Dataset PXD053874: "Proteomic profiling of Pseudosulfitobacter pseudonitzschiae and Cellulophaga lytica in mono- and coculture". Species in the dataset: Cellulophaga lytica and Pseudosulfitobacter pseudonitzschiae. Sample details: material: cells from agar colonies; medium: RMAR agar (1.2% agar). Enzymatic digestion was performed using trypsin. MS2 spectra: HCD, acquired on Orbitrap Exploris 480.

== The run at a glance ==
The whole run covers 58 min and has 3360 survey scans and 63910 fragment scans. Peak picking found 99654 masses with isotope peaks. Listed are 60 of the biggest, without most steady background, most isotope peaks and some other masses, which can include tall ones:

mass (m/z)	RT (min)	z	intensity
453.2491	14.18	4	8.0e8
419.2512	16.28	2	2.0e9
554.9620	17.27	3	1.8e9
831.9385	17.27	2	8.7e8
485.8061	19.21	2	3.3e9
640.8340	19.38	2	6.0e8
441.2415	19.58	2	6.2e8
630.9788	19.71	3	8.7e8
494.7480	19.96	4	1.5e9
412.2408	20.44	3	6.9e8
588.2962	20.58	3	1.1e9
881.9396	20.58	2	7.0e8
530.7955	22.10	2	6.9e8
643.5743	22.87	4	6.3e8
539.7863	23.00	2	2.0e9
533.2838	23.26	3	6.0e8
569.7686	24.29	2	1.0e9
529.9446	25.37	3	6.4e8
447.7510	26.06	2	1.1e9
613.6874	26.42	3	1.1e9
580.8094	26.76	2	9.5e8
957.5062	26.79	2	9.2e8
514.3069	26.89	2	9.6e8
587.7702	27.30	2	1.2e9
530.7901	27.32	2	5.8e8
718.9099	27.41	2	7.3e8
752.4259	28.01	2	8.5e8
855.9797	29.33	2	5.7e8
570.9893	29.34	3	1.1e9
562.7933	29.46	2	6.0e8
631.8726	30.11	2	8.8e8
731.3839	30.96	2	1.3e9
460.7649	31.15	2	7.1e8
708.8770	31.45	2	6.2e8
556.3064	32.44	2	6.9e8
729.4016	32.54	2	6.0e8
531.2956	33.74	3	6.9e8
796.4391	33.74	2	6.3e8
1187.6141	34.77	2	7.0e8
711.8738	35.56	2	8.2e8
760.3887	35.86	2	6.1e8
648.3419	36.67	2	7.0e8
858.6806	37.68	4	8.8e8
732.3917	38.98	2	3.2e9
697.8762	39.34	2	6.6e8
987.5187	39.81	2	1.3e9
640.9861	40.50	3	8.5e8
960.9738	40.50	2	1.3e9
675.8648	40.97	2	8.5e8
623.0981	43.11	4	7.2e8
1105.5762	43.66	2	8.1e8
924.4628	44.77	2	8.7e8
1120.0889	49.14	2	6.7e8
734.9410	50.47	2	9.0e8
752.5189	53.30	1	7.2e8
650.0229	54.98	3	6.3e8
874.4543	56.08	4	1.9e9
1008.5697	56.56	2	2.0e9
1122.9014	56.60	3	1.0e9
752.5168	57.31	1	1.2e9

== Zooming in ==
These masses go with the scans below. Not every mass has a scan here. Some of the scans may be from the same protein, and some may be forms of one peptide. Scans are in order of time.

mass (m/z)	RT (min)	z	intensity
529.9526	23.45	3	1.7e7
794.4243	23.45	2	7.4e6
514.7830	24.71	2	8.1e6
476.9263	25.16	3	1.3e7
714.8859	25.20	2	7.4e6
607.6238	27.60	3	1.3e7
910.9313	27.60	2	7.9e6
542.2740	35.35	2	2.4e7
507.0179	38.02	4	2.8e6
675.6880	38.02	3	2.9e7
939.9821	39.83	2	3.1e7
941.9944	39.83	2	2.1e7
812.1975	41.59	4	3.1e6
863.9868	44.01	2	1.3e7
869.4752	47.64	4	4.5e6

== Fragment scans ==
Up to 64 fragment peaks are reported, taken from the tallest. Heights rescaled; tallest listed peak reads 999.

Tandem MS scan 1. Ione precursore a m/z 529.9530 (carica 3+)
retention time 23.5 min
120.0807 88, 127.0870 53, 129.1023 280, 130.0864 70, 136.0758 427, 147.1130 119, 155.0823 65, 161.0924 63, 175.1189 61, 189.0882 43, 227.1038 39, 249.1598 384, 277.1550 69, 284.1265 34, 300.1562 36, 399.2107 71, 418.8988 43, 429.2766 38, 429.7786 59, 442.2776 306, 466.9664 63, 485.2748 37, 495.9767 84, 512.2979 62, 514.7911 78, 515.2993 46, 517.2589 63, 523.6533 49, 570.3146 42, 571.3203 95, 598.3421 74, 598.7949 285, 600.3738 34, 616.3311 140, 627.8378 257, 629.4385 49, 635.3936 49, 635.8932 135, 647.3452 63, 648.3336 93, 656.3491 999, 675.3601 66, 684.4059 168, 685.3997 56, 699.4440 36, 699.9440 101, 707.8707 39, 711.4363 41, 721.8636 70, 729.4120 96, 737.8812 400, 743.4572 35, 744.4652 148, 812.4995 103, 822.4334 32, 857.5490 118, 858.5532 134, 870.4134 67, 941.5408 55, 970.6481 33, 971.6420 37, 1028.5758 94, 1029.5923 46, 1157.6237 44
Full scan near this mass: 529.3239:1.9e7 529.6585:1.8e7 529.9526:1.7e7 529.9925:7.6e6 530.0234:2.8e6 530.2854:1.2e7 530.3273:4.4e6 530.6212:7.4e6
Annotation: 656.3491 is y12 2+ | 136.0758 is imm(Y) | 737.8812 is y13 2+ | 249.1598 is a2 | 442.2776 is y4 | 627.8378 is y11 2+ | 684.4059 is y6 | 812.4995 is y7 | 571.3203 is y5 | 1028.5758 is y9 | 514.7911 is y9 2+ | 277.1550 is b2 | 155.0823 is GP internal | 647.3452 is y12-H2O 2+ | 175.1189 is y1 | 941.5408 is y8 | 127.0870 is GP-CO internal | 1157.6237 is y10 | 227.1038 is PE internal | 284.1265 is GPE internal
Proposed sequence: LYGPESEKLEPGLR (prob. 0.99)
From: Cytochrome c domain-containing protein (Celly_0453, F0R9G6)
Probably co-isolated: TSKAEVIIDKQLLK (3+, m/z 529.32): 147.1130 is y1 | 189.0882 is b2 | 517.2589 is b5 | 616.3311 is b6 | 629.4385 is y5 | 729.4120 is b7 | 744.4652 is y6 | 857.5490 is y7

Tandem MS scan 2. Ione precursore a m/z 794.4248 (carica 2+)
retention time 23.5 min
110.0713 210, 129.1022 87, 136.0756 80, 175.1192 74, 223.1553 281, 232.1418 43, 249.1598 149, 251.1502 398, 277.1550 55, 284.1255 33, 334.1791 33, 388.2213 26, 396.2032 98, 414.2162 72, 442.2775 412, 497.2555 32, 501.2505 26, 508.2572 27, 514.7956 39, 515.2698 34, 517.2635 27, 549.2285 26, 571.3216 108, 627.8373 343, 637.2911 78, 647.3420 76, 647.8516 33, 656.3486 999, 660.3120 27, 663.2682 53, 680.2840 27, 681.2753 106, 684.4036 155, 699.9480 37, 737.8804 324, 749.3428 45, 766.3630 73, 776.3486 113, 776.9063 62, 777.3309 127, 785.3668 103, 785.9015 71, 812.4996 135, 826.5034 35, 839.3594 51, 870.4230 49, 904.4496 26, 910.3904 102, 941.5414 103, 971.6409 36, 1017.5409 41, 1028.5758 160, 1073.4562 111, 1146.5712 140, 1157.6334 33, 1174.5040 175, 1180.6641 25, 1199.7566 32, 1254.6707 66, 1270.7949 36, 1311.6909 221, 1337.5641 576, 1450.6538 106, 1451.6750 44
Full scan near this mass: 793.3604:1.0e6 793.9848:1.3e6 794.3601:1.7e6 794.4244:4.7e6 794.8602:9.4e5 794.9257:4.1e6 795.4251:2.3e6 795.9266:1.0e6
The same neutral mass as scan 1, at another charge and at about the same time. The peaks in common include scan 1's y6, y7, y8, y9, y9 2+, y11 2+, y12 2+ and y13 2+.
Annotation: 656.3486 is y12 2+ | 442.2775 is y4 | 627.8373 is y11 2+ | 737.8804 is y13 2+ | 1311.6909 is y12 | 1028.5758 is y9 | 684.4036 is y6 | 249.1598 is a2 | 1146.5712 is b10 | 812.4996 is y7 | 776.3486 is b7 | 571.3216 is y5 | 941.5414 is y8 | 136.0756 is imm(Y) | 647.3420 is y12-H2O 2+ | 175.1192 is y1 | 785.9015 is parent-NH3 2+ | 1254.6707 is y11 | 277.1550 is b2 | 514.7956 is y9 2+ | 334.1791 is b3 | 284.1255 is GPE internal | 904.4496 is b8
Proposed sequence: LYGPESEKLEPGLR (prob. 0.99)
From: Cytochrome c domain-containing protein (Celly_0453, F0R9G6)

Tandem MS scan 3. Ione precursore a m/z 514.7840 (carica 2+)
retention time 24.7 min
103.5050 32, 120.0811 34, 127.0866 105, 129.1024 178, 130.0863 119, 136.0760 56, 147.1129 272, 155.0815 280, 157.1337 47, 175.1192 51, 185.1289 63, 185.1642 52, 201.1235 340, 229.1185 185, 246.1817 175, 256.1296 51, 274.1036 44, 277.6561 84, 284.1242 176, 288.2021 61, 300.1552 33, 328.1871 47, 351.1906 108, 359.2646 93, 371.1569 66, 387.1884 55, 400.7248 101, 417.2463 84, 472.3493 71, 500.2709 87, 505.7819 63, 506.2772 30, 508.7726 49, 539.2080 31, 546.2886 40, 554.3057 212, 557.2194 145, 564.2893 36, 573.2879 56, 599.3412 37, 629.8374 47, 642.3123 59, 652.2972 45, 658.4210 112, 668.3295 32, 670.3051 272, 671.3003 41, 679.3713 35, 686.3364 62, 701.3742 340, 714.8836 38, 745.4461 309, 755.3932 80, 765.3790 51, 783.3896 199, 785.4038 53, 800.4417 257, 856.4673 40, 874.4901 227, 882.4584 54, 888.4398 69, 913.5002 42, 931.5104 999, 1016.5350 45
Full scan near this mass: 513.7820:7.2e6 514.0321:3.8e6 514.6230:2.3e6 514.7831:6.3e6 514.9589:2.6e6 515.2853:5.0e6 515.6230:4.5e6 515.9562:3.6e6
Annotation: 701.3742 is y5 | 201.1235 is a2 | 800.4417 is y6 | 554.3057 is y4 | 229.1185 is b2 | 351.1906 is y5 2+ | 400.7248 is y6 2+ | 417.2463 is y3 | 277.6561 is y4 2+ | 288.2021 is y2 | 175.1192 is y1 | 328.1871 is b3 | 120.0811 is imm(F)
Proposed sequence: DIVFHEIR (prob. 0.90)
From: Cytochrome c domain-containing protein (Celly_0453, F0R9G6)

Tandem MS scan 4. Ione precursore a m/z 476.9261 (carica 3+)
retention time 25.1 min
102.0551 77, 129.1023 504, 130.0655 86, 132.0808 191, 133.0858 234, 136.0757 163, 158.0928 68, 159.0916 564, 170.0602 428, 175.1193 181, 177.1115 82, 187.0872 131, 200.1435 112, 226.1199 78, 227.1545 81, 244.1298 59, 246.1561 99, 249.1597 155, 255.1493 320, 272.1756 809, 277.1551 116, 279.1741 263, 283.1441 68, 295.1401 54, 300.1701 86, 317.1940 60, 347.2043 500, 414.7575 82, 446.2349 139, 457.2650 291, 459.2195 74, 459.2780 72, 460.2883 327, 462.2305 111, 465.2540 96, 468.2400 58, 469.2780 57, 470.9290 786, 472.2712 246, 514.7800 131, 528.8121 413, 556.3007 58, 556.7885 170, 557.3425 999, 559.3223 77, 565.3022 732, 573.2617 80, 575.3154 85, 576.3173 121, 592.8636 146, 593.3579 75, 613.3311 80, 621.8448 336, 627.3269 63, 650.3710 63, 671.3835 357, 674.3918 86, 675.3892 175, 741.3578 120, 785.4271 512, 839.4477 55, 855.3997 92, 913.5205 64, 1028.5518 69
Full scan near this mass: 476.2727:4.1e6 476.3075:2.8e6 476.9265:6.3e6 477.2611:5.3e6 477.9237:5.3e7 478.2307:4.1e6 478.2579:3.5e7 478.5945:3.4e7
Annotation: 557.3425 is y5 | 272.1756 is a2 | 565.3022 is y10 2+ | 159.0916 is imm(W) | 785.4271 is y7 | 347.2043 is y3 | 671.3835 is y6 | 621.8448 is y11 2+ | 460.2883 is y4 | 457.2650 is y8 2+ | 279.1741 is y5 2+ | 175.1193 is y1 | 556.7885 is y10-NH3 2+ | 514.7800 is y9 2+ | 741.3578 is b6-NH3 | 246.1561 is y2 | 855.3997 is b7-NH3 | 300.1701 is b2 | 613.3311 is y11-NH3 2+ | 459.2195 is TDKN internal | 1028.5518 is y9 | 158.0928 is y1-NH3 | 913.5205 is y8 | 244.1298 is DK internal | 556.3007 is y10-H2O 2+
Proposed sequence: WITDKNNPLTAR (prob. 0.99)
From: Cytochrome c domain-containing protein (Celly_0453, F0R9G6)

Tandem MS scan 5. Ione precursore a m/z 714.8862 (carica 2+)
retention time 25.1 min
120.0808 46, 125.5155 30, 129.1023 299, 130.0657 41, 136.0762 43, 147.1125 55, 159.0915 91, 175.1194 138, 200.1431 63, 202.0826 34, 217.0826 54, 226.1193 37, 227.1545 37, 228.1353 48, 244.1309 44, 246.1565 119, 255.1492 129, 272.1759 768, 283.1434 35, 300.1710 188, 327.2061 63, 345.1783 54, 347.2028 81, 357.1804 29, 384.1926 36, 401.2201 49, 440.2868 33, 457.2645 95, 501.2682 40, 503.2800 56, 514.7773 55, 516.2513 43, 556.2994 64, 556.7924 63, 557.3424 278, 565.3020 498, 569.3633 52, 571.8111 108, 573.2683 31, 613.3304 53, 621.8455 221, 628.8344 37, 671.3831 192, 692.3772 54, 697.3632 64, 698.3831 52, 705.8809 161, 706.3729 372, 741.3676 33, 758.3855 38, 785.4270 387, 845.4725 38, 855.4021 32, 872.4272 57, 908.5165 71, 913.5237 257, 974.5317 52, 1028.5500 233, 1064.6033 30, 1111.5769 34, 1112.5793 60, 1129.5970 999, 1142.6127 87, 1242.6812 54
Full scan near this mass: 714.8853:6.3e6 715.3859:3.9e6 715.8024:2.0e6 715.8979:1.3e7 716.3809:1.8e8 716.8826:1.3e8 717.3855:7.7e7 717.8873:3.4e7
Same neutral mass as scan 4, in a different charge state and at about the same time. Recurring here: that scan's y6, y7, y8, y8 2+, y9, y9 2+, y10 2+ and y11 2+.
Annotation: 1129.5970 is y10 | 272.1759 is a2 | 565.3020 is y10 2+ | 785.4270 is y7 | 706.3729 is parent-NH3 2+ | 557.3424 is y5 | 913.5237 is y8 | 1028.5500 is y9 | 621.8455 is y11 2+ | 671.3831 is y6 | 300.1710 is b2 | 705.8809 is parent-H2O 2+ | 175.1194 is y1 | 246.1565 is y2 | 457.2645 is y8 2+ | 159.0915 is imm(W) | 347.2028 is y3 | 556.2994 is y10-H2O 2+ | 556.7924 is y10-NH3 2+ | 1112.5793 is y10-NH3 | 872.4272 is b7 | 514.7773 is y9 2+ | 1242.6812 is y11 | 217.0826 is TD internal | 345.1783 is TDK internal | 613.3304 is y11-NH3 2+ | 401.2201 is b3 | 244.1309 is DK internal | 516.2513 is b4 | 758.3855 is b6 | 1111.5769 is y10-H2O | 855.4021 is b7-NH3
Proposed sequence: WITDKNNPLTAR (prob. 0.99)
From: Cytochrome c domain-containing protein (Celly_0453, F0R9G6)

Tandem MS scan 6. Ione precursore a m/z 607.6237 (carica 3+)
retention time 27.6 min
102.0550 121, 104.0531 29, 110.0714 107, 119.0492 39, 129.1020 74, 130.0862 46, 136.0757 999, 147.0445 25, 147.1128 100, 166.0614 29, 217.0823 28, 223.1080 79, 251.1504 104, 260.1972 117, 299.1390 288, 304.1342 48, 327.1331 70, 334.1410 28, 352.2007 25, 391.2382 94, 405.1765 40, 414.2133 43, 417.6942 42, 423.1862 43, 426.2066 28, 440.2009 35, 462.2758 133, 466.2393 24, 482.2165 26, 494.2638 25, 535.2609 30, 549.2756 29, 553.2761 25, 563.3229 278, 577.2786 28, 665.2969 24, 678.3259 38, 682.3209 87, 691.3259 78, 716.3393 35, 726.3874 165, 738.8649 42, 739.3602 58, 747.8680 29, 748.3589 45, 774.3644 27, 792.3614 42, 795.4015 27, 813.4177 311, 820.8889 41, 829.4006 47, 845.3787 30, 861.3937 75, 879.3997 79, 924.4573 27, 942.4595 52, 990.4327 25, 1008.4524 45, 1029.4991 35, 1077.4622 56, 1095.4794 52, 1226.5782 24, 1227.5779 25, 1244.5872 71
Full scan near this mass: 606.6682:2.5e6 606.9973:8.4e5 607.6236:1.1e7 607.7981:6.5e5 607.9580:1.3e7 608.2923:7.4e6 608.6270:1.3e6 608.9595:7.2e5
Annotation: 136.0757 is imm(Y) | 813.4177 is y7 | 299.1390 is a2 | 563.3229 is y5 | 726.3874 is y6 | 462.2758 is y4 | 102.0550 is imm(E) | 260.1972 is y2 | 110.0714 is imm(H) | 251.1504 is LH internal | 147.1128 is y1 | 391.2382 is y3 | 682.3209 is y12-H2O 2+ | 879.3997 is b7 | 691.3259 is y12 2+ | 861.3937 is b7-H2O | 129.1020 is y1-H2O | 1244.5872 is y11 | 327.1331 is b2 | 739.3602 is y13-NH3 2+ | 1077.4622 is b9-H2O | 1095.4794 is b9 | 942.4595 is y8 | 304.1342 is TAM internal | 829.4006 is y14 2+ | 130.0862 is y1-NH3 | 1008.4524 is b8 | 423.1862 is SYTA internal | 414.2133 is YLH internal | 738.8649 is y13-H2O 2+ | 792.3614 is b6 | 820.8889 is y14-NH3 2+ | 678.3259 is b5 | 440.2009 is b7 2+ | 1029.4991 is y9 | 747.8680 is y13 2+ | 104.0531 is imm(M) | 577.2786 is b4 | 217.0823 is SE internal | 924.4573 is y8-H2O | 795.4015 is y7-H2O | 774.3644 is b6-H2O | 352.2007 is LHT internal | 1227.5779 is y11-H2O isotope | 990.4327 is b8-H2O | 466.2393 is LHTN internal | 1226.5782 is y11-H2O
Proposed sequence: YYLHTNSESYTAMLK (prob. 0.99)
From: Cytochrome c domain-containing protein (Celly_0453, F0R9G6)

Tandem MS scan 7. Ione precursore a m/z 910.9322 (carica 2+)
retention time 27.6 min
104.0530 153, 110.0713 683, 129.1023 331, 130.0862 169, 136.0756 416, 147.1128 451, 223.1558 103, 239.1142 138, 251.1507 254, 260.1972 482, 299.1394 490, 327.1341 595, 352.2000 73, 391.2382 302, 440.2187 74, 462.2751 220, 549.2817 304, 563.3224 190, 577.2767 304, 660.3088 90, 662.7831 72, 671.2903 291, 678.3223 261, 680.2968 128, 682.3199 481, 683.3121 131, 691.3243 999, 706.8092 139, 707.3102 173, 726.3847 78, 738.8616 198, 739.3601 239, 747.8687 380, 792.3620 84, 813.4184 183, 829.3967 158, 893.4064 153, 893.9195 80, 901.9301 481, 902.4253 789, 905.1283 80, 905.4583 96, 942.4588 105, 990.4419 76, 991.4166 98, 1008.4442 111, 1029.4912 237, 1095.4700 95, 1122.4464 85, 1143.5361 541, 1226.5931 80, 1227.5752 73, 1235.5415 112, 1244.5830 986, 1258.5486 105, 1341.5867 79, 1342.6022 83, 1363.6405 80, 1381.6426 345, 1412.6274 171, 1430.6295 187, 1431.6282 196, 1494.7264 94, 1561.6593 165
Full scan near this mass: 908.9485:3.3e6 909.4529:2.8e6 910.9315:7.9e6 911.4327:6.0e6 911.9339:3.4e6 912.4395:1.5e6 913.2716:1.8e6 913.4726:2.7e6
Same neutral mass as scan 6, in a different charge state and at about the same time. Recurring here: scan 6's y6, y7, y8, y9, y11, y12 2+, y13 2+ and y14 2+.
Annotation: 691.3243 is y12 2+ | 1244.5830 is y11 | 902.4253 is parent-NH3 2+ | 110.0713 is imm(H) | 327.1341 is b2 | 1143.5361 is y10 | 299.1394 is a2 | 260.1972 is y2 | 682.3199 is y12-H2O 2+ | 901.9301 is parent-H2O 2+ | 147.1128 is y1 | 136.0756 is imm(Y) | 747.8687 is y13 2+ | 1381.6426 is y12 | 129.1023 is y1-H2O | 549.2817 is a4 | 577.2767 is b4 | 391.2382 is y3 | 671.2903 is b11-H2O 2+ | 678.3223 is b5 | 251.1507 is LH internal | 739.3601 is y13-NH3 2+ | 1029.4912 is y9 | 462.2751 is y4 | 738.8616 is y13-H2O 2+ | 1431.6282 is b12 isotope | 563.3224 is y5 | 1430.6295 is b12 | 813.4184 is y7 | 707.3102 is b12-H2O 2+ isotope | 130.0862 is y1-NH3 | 1561.6593 is b13 | 829.3967 is y14 2+ | 104.0530 is imm(M) | 706.8092 is b12-H2O 2+ | 239.1142 is HT internal | 680.2968 is b11 2+ | 1008.4442 is b8 | 942.4588 is y8 | 1258.5486 is b10 | 223.1558 is LH-CO internal | 991.4166 is b8-NH3 | 1095.4700 is b9 | 1494.7264 is y13 | 660.3088 is b5-H2O | 792.3620 is b6 | 1363.6405 is y12-H2O | 1341.5867 is b11-H2O | 726.3847 is y6 | 440.2187 is b3 | 352.2000 is LHT internal
Proposed sequence: YYLHTNSESYTAMLK (prob. 0.99)
From: Cytochrome c domain-containing protein (Celly_0453, F0R9G6)

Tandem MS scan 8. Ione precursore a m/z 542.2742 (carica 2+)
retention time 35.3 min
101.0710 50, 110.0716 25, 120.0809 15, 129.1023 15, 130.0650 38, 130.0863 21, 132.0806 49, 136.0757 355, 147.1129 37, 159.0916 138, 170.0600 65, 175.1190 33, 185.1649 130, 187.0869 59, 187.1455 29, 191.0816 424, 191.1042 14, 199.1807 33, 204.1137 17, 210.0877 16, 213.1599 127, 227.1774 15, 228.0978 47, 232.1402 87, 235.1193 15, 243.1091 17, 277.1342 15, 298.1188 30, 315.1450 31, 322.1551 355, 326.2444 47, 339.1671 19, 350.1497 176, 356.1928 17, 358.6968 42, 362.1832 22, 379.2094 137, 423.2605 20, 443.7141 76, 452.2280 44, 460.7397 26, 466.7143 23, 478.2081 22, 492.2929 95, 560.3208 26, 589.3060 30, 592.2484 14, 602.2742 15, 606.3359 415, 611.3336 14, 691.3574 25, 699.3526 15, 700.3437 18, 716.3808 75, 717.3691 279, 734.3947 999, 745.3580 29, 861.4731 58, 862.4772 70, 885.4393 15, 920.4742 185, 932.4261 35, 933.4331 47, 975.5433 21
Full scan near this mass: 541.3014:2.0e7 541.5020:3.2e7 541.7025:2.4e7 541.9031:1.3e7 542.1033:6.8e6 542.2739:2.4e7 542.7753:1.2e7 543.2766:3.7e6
Annotation: 734.3947 is y6 | 606.3359 is y5 | 136.0757 is imm(Y) | 322.1551 is a2 | 717.3691 is y6-NH3 | 920.4742 is y7 | 350.1497 is b2 | 159.0916 is imm(W) | 379.2094 is y3 | 492.2929 is y4 | 232.1402 is y2 | 101.0710 is imm(Q) | 452.2280 is y7-NH3 2+ | 175.1190 is y1 | 315.1450 is WQ internal | 589.3060 is y5-NH3 | 460.7397 is y7 2+ | 362.1832 is y3-NH3 | 478.2081 is b3 | 243.1091 is QN internal | 356.1928 is QNL internal | 120.0809 is imm(F) | 592.2484 is b4
Proposed sequence: YWQNLFGR (prob. 0.99)
From: Cytochrome c domain-containing protein (Celly_0453, F0R9G6)
Probably co-isolated: IVIIPHKNPDGDAIGSTLGLMHYLK (5+, m/z 541.30): 147.1129 is y1 | 213.1599 is b2 | 326.2444 is b3 | 423.2605 is y3 | 560.3208 is y4 | 691.3574 is y5

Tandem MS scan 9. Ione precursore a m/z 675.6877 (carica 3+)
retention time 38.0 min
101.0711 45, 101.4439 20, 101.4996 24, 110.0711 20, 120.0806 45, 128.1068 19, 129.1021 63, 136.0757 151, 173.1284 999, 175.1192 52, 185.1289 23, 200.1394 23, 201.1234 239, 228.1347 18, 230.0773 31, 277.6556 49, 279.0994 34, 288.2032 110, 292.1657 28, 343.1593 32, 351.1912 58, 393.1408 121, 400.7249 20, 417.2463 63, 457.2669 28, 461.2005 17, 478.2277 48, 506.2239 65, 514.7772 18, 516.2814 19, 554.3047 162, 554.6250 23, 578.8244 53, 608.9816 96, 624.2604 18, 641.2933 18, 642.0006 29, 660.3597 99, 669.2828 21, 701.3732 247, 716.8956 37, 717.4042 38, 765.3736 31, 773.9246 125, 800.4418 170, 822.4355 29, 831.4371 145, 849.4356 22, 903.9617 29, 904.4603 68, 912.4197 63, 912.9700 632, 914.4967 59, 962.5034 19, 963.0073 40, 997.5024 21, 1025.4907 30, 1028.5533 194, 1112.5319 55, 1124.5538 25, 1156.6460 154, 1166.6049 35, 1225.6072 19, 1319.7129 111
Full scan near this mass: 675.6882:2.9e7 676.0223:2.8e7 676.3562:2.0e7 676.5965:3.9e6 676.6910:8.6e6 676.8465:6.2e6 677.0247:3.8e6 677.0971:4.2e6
Against scan 3, the neutral mass is about 996.49 Da heavier. Shared peaks include scan 3's y2, y3, y4, y4 2+, y5, y5 2+, y6 and y6 2+. Moved by the same mass: scan 3's b2 to 1225.6072 (b10 here).
Annotation: 173.1284 is a2 | 912.9700 is y14 2+ | 701.3732 is y5 | 201.1234 is b2 | 1028.5533 is y8 | 800.4418 is y6 | 554.3047 is y4 | 1156.6460 is y9 | 136.0757 is imm(Y) | 831.4371 is y13 2+ | 773.9246 is y12 2+ | 393.1408 is YDN internal | 1319.7129 is y10 | 288.2032 is y2 | 660.3597 is y10 2+ | 608.9816 is y14 3+ | 904.4603 is y14-NH3 2+ | 506.2239 is YDNL internal | 417.2463 is y3 | 351.1912 is y5 2+ | 1112.5319 is b9 | 578.8244 is y9 2+ | 175.1192 is y1 | 277.6556 is y4 2+ | 120.0806 is imm(F) | 963.0073 is y15 2+ isotope | 716.8956 is y11 2+ | 279.0994 is YD internal | 343.1593 is DNL internal | 230.0773 is DN internal | 822.4355 is y13-H2O 2+ | 903.9617 is y14-H2O 2+ | 642.0006 is y15 3+ | 292.1657 is YK internal | 457.2669 is y7 2+ | 200.1394 is NL-CO internal | 554.6250 is y13 3+ | 997.5024 is b8 | 400.7249 is y6 2+ | 110.0711 is imm(H) | 1225.6072 is b10 | 962.5034 is y15 2+ | 228.1347 is NL internal | 514.7772 is y8 2+ | 461.2005 is b4-H2O
Proposed sequence: TVYDNLYKDIVFHEIR (prob. 0.99)
From: Cytochrome c domain-containing protein (Celly_0453, F0R9G6)

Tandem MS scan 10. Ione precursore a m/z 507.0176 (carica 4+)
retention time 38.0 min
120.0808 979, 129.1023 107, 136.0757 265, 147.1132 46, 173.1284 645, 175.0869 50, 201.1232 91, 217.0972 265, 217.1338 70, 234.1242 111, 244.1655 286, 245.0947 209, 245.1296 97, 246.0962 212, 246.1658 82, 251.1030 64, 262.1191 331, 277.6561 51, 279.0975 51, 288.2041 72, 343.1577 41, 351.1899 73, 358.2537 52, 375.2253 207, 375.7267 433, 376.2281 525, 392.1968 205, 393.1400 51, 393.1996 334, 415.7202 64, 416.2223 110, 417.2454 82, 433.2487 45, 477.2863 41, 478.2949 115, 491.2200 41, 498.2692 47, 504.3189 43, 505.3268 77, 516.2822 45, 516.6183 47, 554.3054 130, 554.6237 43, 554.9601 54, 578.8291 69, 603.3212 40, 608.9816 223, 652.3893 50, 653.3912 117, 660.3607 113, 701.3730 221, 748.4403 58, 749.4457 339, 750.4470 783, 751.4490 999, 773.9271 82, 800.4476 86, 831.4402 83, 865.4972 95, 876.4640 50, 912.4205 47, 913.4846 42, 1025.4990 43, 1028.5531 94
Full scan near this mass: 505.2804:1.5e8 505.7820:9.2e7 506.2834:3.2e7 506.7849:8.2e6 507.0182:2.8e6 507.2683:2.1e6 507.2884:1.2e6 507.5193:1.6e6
The same neutral mass as scan 9, at another charge and at about the same time. The peaks in common include that scan's y6, y8, y9 2+, y10 2+, y12 2+, y13 2+, y13 3+ and y14 3+.
Annotation: 120.0808 is imm(F) | 173.1284 is a2 | 136.0757 is imm(Y) | 608.9816 is y14 3+ | 701.3730 is y5 | 554.3054 is y4 | 660.3607 is y10 2+ | 416.2223 is y13 4+ | 1028.5531 is y8 | 201.1232 is b2 | 800.4476 is y6 | 831.4402 is y13 2+ | 417.2454 is y3 | 773.9271 is y12 2+ | 351.1899 is y5 2+ | 288.2041 is y2 | 578.8291 is y9 2+ | 554.9601 is y13 3+ isotope | 393.1400 is YDN internal | 277.6561 is y4 2+ | 516.6183 is y12 3+ isotope | 516.2822 is y12 3+ | 554.6237 is y13 3+
Proposed sequence: TVYDNLYKDIVFHEIR (prob. 0.99)
From: Cytochrome c domain-containing protein (Celly_0453, F0R9G6)

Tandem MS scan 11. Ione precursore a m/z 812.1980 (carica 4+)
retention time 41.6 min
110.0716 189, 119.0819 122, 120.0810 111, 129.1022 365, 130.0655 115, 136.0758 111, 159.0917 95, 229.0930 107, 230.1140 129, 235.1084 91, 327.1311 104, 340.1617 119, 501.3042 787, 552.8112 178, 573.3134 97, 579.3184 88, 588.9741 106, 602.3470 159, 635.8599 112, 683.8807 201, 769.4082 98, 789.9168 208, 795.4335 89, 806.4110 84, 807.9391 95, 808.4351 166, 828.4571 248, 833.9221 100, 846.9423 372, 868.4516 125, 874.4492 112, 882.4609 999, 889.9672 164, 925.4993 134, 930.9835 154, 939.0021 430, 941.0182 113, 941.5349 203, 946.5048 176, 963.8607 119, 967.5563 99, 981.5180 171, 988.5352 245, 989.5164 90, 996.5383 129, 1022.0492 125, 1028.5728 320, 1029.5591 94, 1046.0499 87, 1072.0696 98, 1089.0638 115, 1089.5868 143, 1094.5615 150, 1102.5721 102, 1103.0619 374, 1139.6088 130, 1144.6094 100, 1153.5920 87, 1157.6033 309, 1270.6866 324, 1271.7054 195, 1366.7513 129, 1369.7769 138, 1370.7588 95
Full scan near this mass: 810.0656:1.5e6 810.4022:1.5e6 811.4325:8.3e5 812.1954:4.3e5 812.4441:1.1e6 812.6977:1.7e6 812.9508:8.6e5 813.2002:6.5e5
Annotation: 882.4609 is b16 2+ | 501.3042 is y4 | 939.0021 is b17 2+ | 846.9423 is b15 2+ | 129.1022 is y1-H2O | 1270.6866 is y11 | 1028.5728 is y9 | 1157.6033 is y10 | 828.4571 is y7 | 988.5352 is b18 2+ | 789.9168 is b14 2+ | 941.5349 is y8 | 683.8807 is b12 2+ | 110.0716 is imm(H) | 552.8112 is b10 2+ | 602.3470 is b11 2+ | 1369.7769 is y12 | 1139.6088 is y10-H2O | 1366.7513 is b12 | 1022.0492 is y18 2+ | 340.1617 is b3-NH3 | 963.8607 is y26 3+ | 130.0655 is y2-NH3 2+ | 635.8599 is y11 2+ | 136.0758 is imm(Y) | 229.0930 is b2 | 327.1311 is PDN internal | 1144.6094 is b21-NH3 2+ | 967.5563 is b9 | 807.9391 is parent-NH3 4+ | 579.3184 is y10 2+
Proposed sequence: NNKLEALLAHVYPDNAIVIESLNNVPKEK (prob. 0.99)
From: Cytochrome c domain-containing protein (Celly_0453, F0R9G6)

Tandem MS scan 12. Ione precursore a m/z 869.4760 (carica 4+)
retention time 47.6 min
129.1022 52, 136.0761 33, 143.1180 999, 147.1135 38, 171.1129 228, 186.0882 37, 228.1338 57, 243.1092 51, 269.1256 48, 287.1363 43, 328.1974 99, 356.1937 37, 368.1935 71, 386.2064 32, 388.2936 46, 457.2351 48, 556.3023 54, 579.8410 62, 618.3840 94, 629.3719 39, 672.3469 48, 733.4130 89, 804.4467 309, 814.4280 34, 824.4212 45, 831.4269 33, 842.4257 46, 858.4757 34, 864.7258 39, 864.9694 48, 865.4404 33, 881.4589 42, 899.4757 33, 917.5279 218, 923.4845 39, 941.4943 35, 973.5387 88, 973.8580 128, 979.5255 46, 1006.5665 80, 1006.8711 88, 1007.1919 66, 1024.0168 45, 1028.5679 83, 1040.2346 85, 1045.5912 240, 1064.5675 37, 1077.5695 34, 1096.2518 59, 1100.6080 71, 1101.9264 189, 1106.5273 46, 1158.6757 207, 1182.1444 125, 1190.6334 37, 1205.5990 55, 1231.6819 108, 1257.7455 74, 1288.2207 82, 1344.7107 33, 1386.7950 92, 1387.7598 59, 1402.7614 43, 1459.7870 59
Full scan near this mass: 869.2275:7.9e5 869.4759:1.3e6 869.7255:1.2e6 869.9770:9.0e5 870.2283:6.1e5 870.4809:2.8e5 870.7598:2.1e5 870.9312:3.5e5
Annotation: 143.1180 is a2 | 804.4467 is y7 | 1045.5912 is y9 | 171.1129 is b2 | 917.5279 is y8 | 1158.6757 is y10 | 1101.9264 is y30 3+ | 1182.1444 is y20 2+ | 1231.6819 is y21 2+ | 328.1974 is a5 | 618.3840 is y5 | 1386.7950 is y12 | 733.4130 is y6 | 973.5387 is y25 3+ | 1040.2346 is y27 3+ | 1028.5679 is y9-NH3 | 1288.2207 is y22 2+ | 1257.7455 is y11 | 1100.6080 is y19 2+ | 579.8410 is y10 2+ | 1459.7870 is y25 2+ | 228.1338 is b3 | 556.3023 is b7 | 129.1022 is y1-H2O | 864.9694 is parent-NH3 4+ | 457.2351 is b6 | 388.2936 is y3 | 287.1363 is GGAT internal | 629.3719 is y11 2+ | 864.7258 is parent-H2O 4+ | 923.4845 is b18 2+ | 147.1135 is y1 | 186.0882 is GGA internal | 356.1937 is b5 | 858.4757 is y15 2+ | 814.4280 is b16-H2O 2+ | 136.0761 is imm(Y)
Proposed sequence: GIGGATVDDLLVYNKELSEIEVLQIADTEKLK isolated at M+1 (prob. 0.99)
From: Cytochrome c domain-containing protein (Celly_0453, F0R9G6)

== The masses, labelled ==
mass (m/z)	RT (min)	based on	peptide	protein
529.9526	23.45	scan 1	LYGPESEKLEPGLR	Cytochrome c domain-containing protein (F0R9G6)
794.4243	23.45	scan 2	LYGPESEKLEPGLR	Cytochrome c domain-containing protein (F0R9G6)
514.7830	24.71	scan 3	DIVFHEIR	Cytochrome c domain-containing protein (F0R9G6)
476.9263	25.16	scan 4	WITDKNNPLTAR	Cytochrome c domain-containing protein (F0R9G6)
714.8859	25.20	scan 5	WITDKNNPLTAR	Cytochrome c domain-containing protein (F0R9G6)
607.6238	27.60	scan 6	YYLHTNSESYTAMLK	Cytochrome c domain-containing protein (F0R9G6)
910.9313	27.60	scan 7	YYLHTNSESYTAMLK	Cytochrome c domain-containing protein (F0R9G6)
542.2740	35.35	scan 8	YWQNLFGR	Cytochrome c domain-containing protein (F0R9G6)
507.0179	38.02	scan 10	TVYDNLYKDIVFHEIR	Cytochrome c domain-containing protein (F0R9G6)
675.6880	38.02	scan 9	TVYDNLYKDIVFHEIR	Cytochrome c domain-containing protein (F0R9G6)
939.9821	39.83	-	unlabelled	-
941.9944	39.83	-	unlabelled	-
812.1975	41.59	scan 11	NNKLEALLAHVYPDNAIVIESLNNVPKEK	Cytochrome c domain-containing protein (F0R9G6)
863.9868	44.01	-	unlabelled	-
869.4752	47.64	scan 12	GIGGATVDDLLVYNKELSEIEVLQIADTEKLK isolated at M+1	Cytochrome c domain-containing protein (F0R9G6)

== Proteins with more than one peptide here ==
- Scans 1, 2, 3, 4, 5, 6, 7, 8, 9, 10, 11 and 12: 8 peptides of Cytochrome c domain-containing protein (Celly_0453, F0R9G6). These scans cover residues 551-579, 609-638, 647-678, 699-713, 784-795 and 801-808 of its 1084 residues.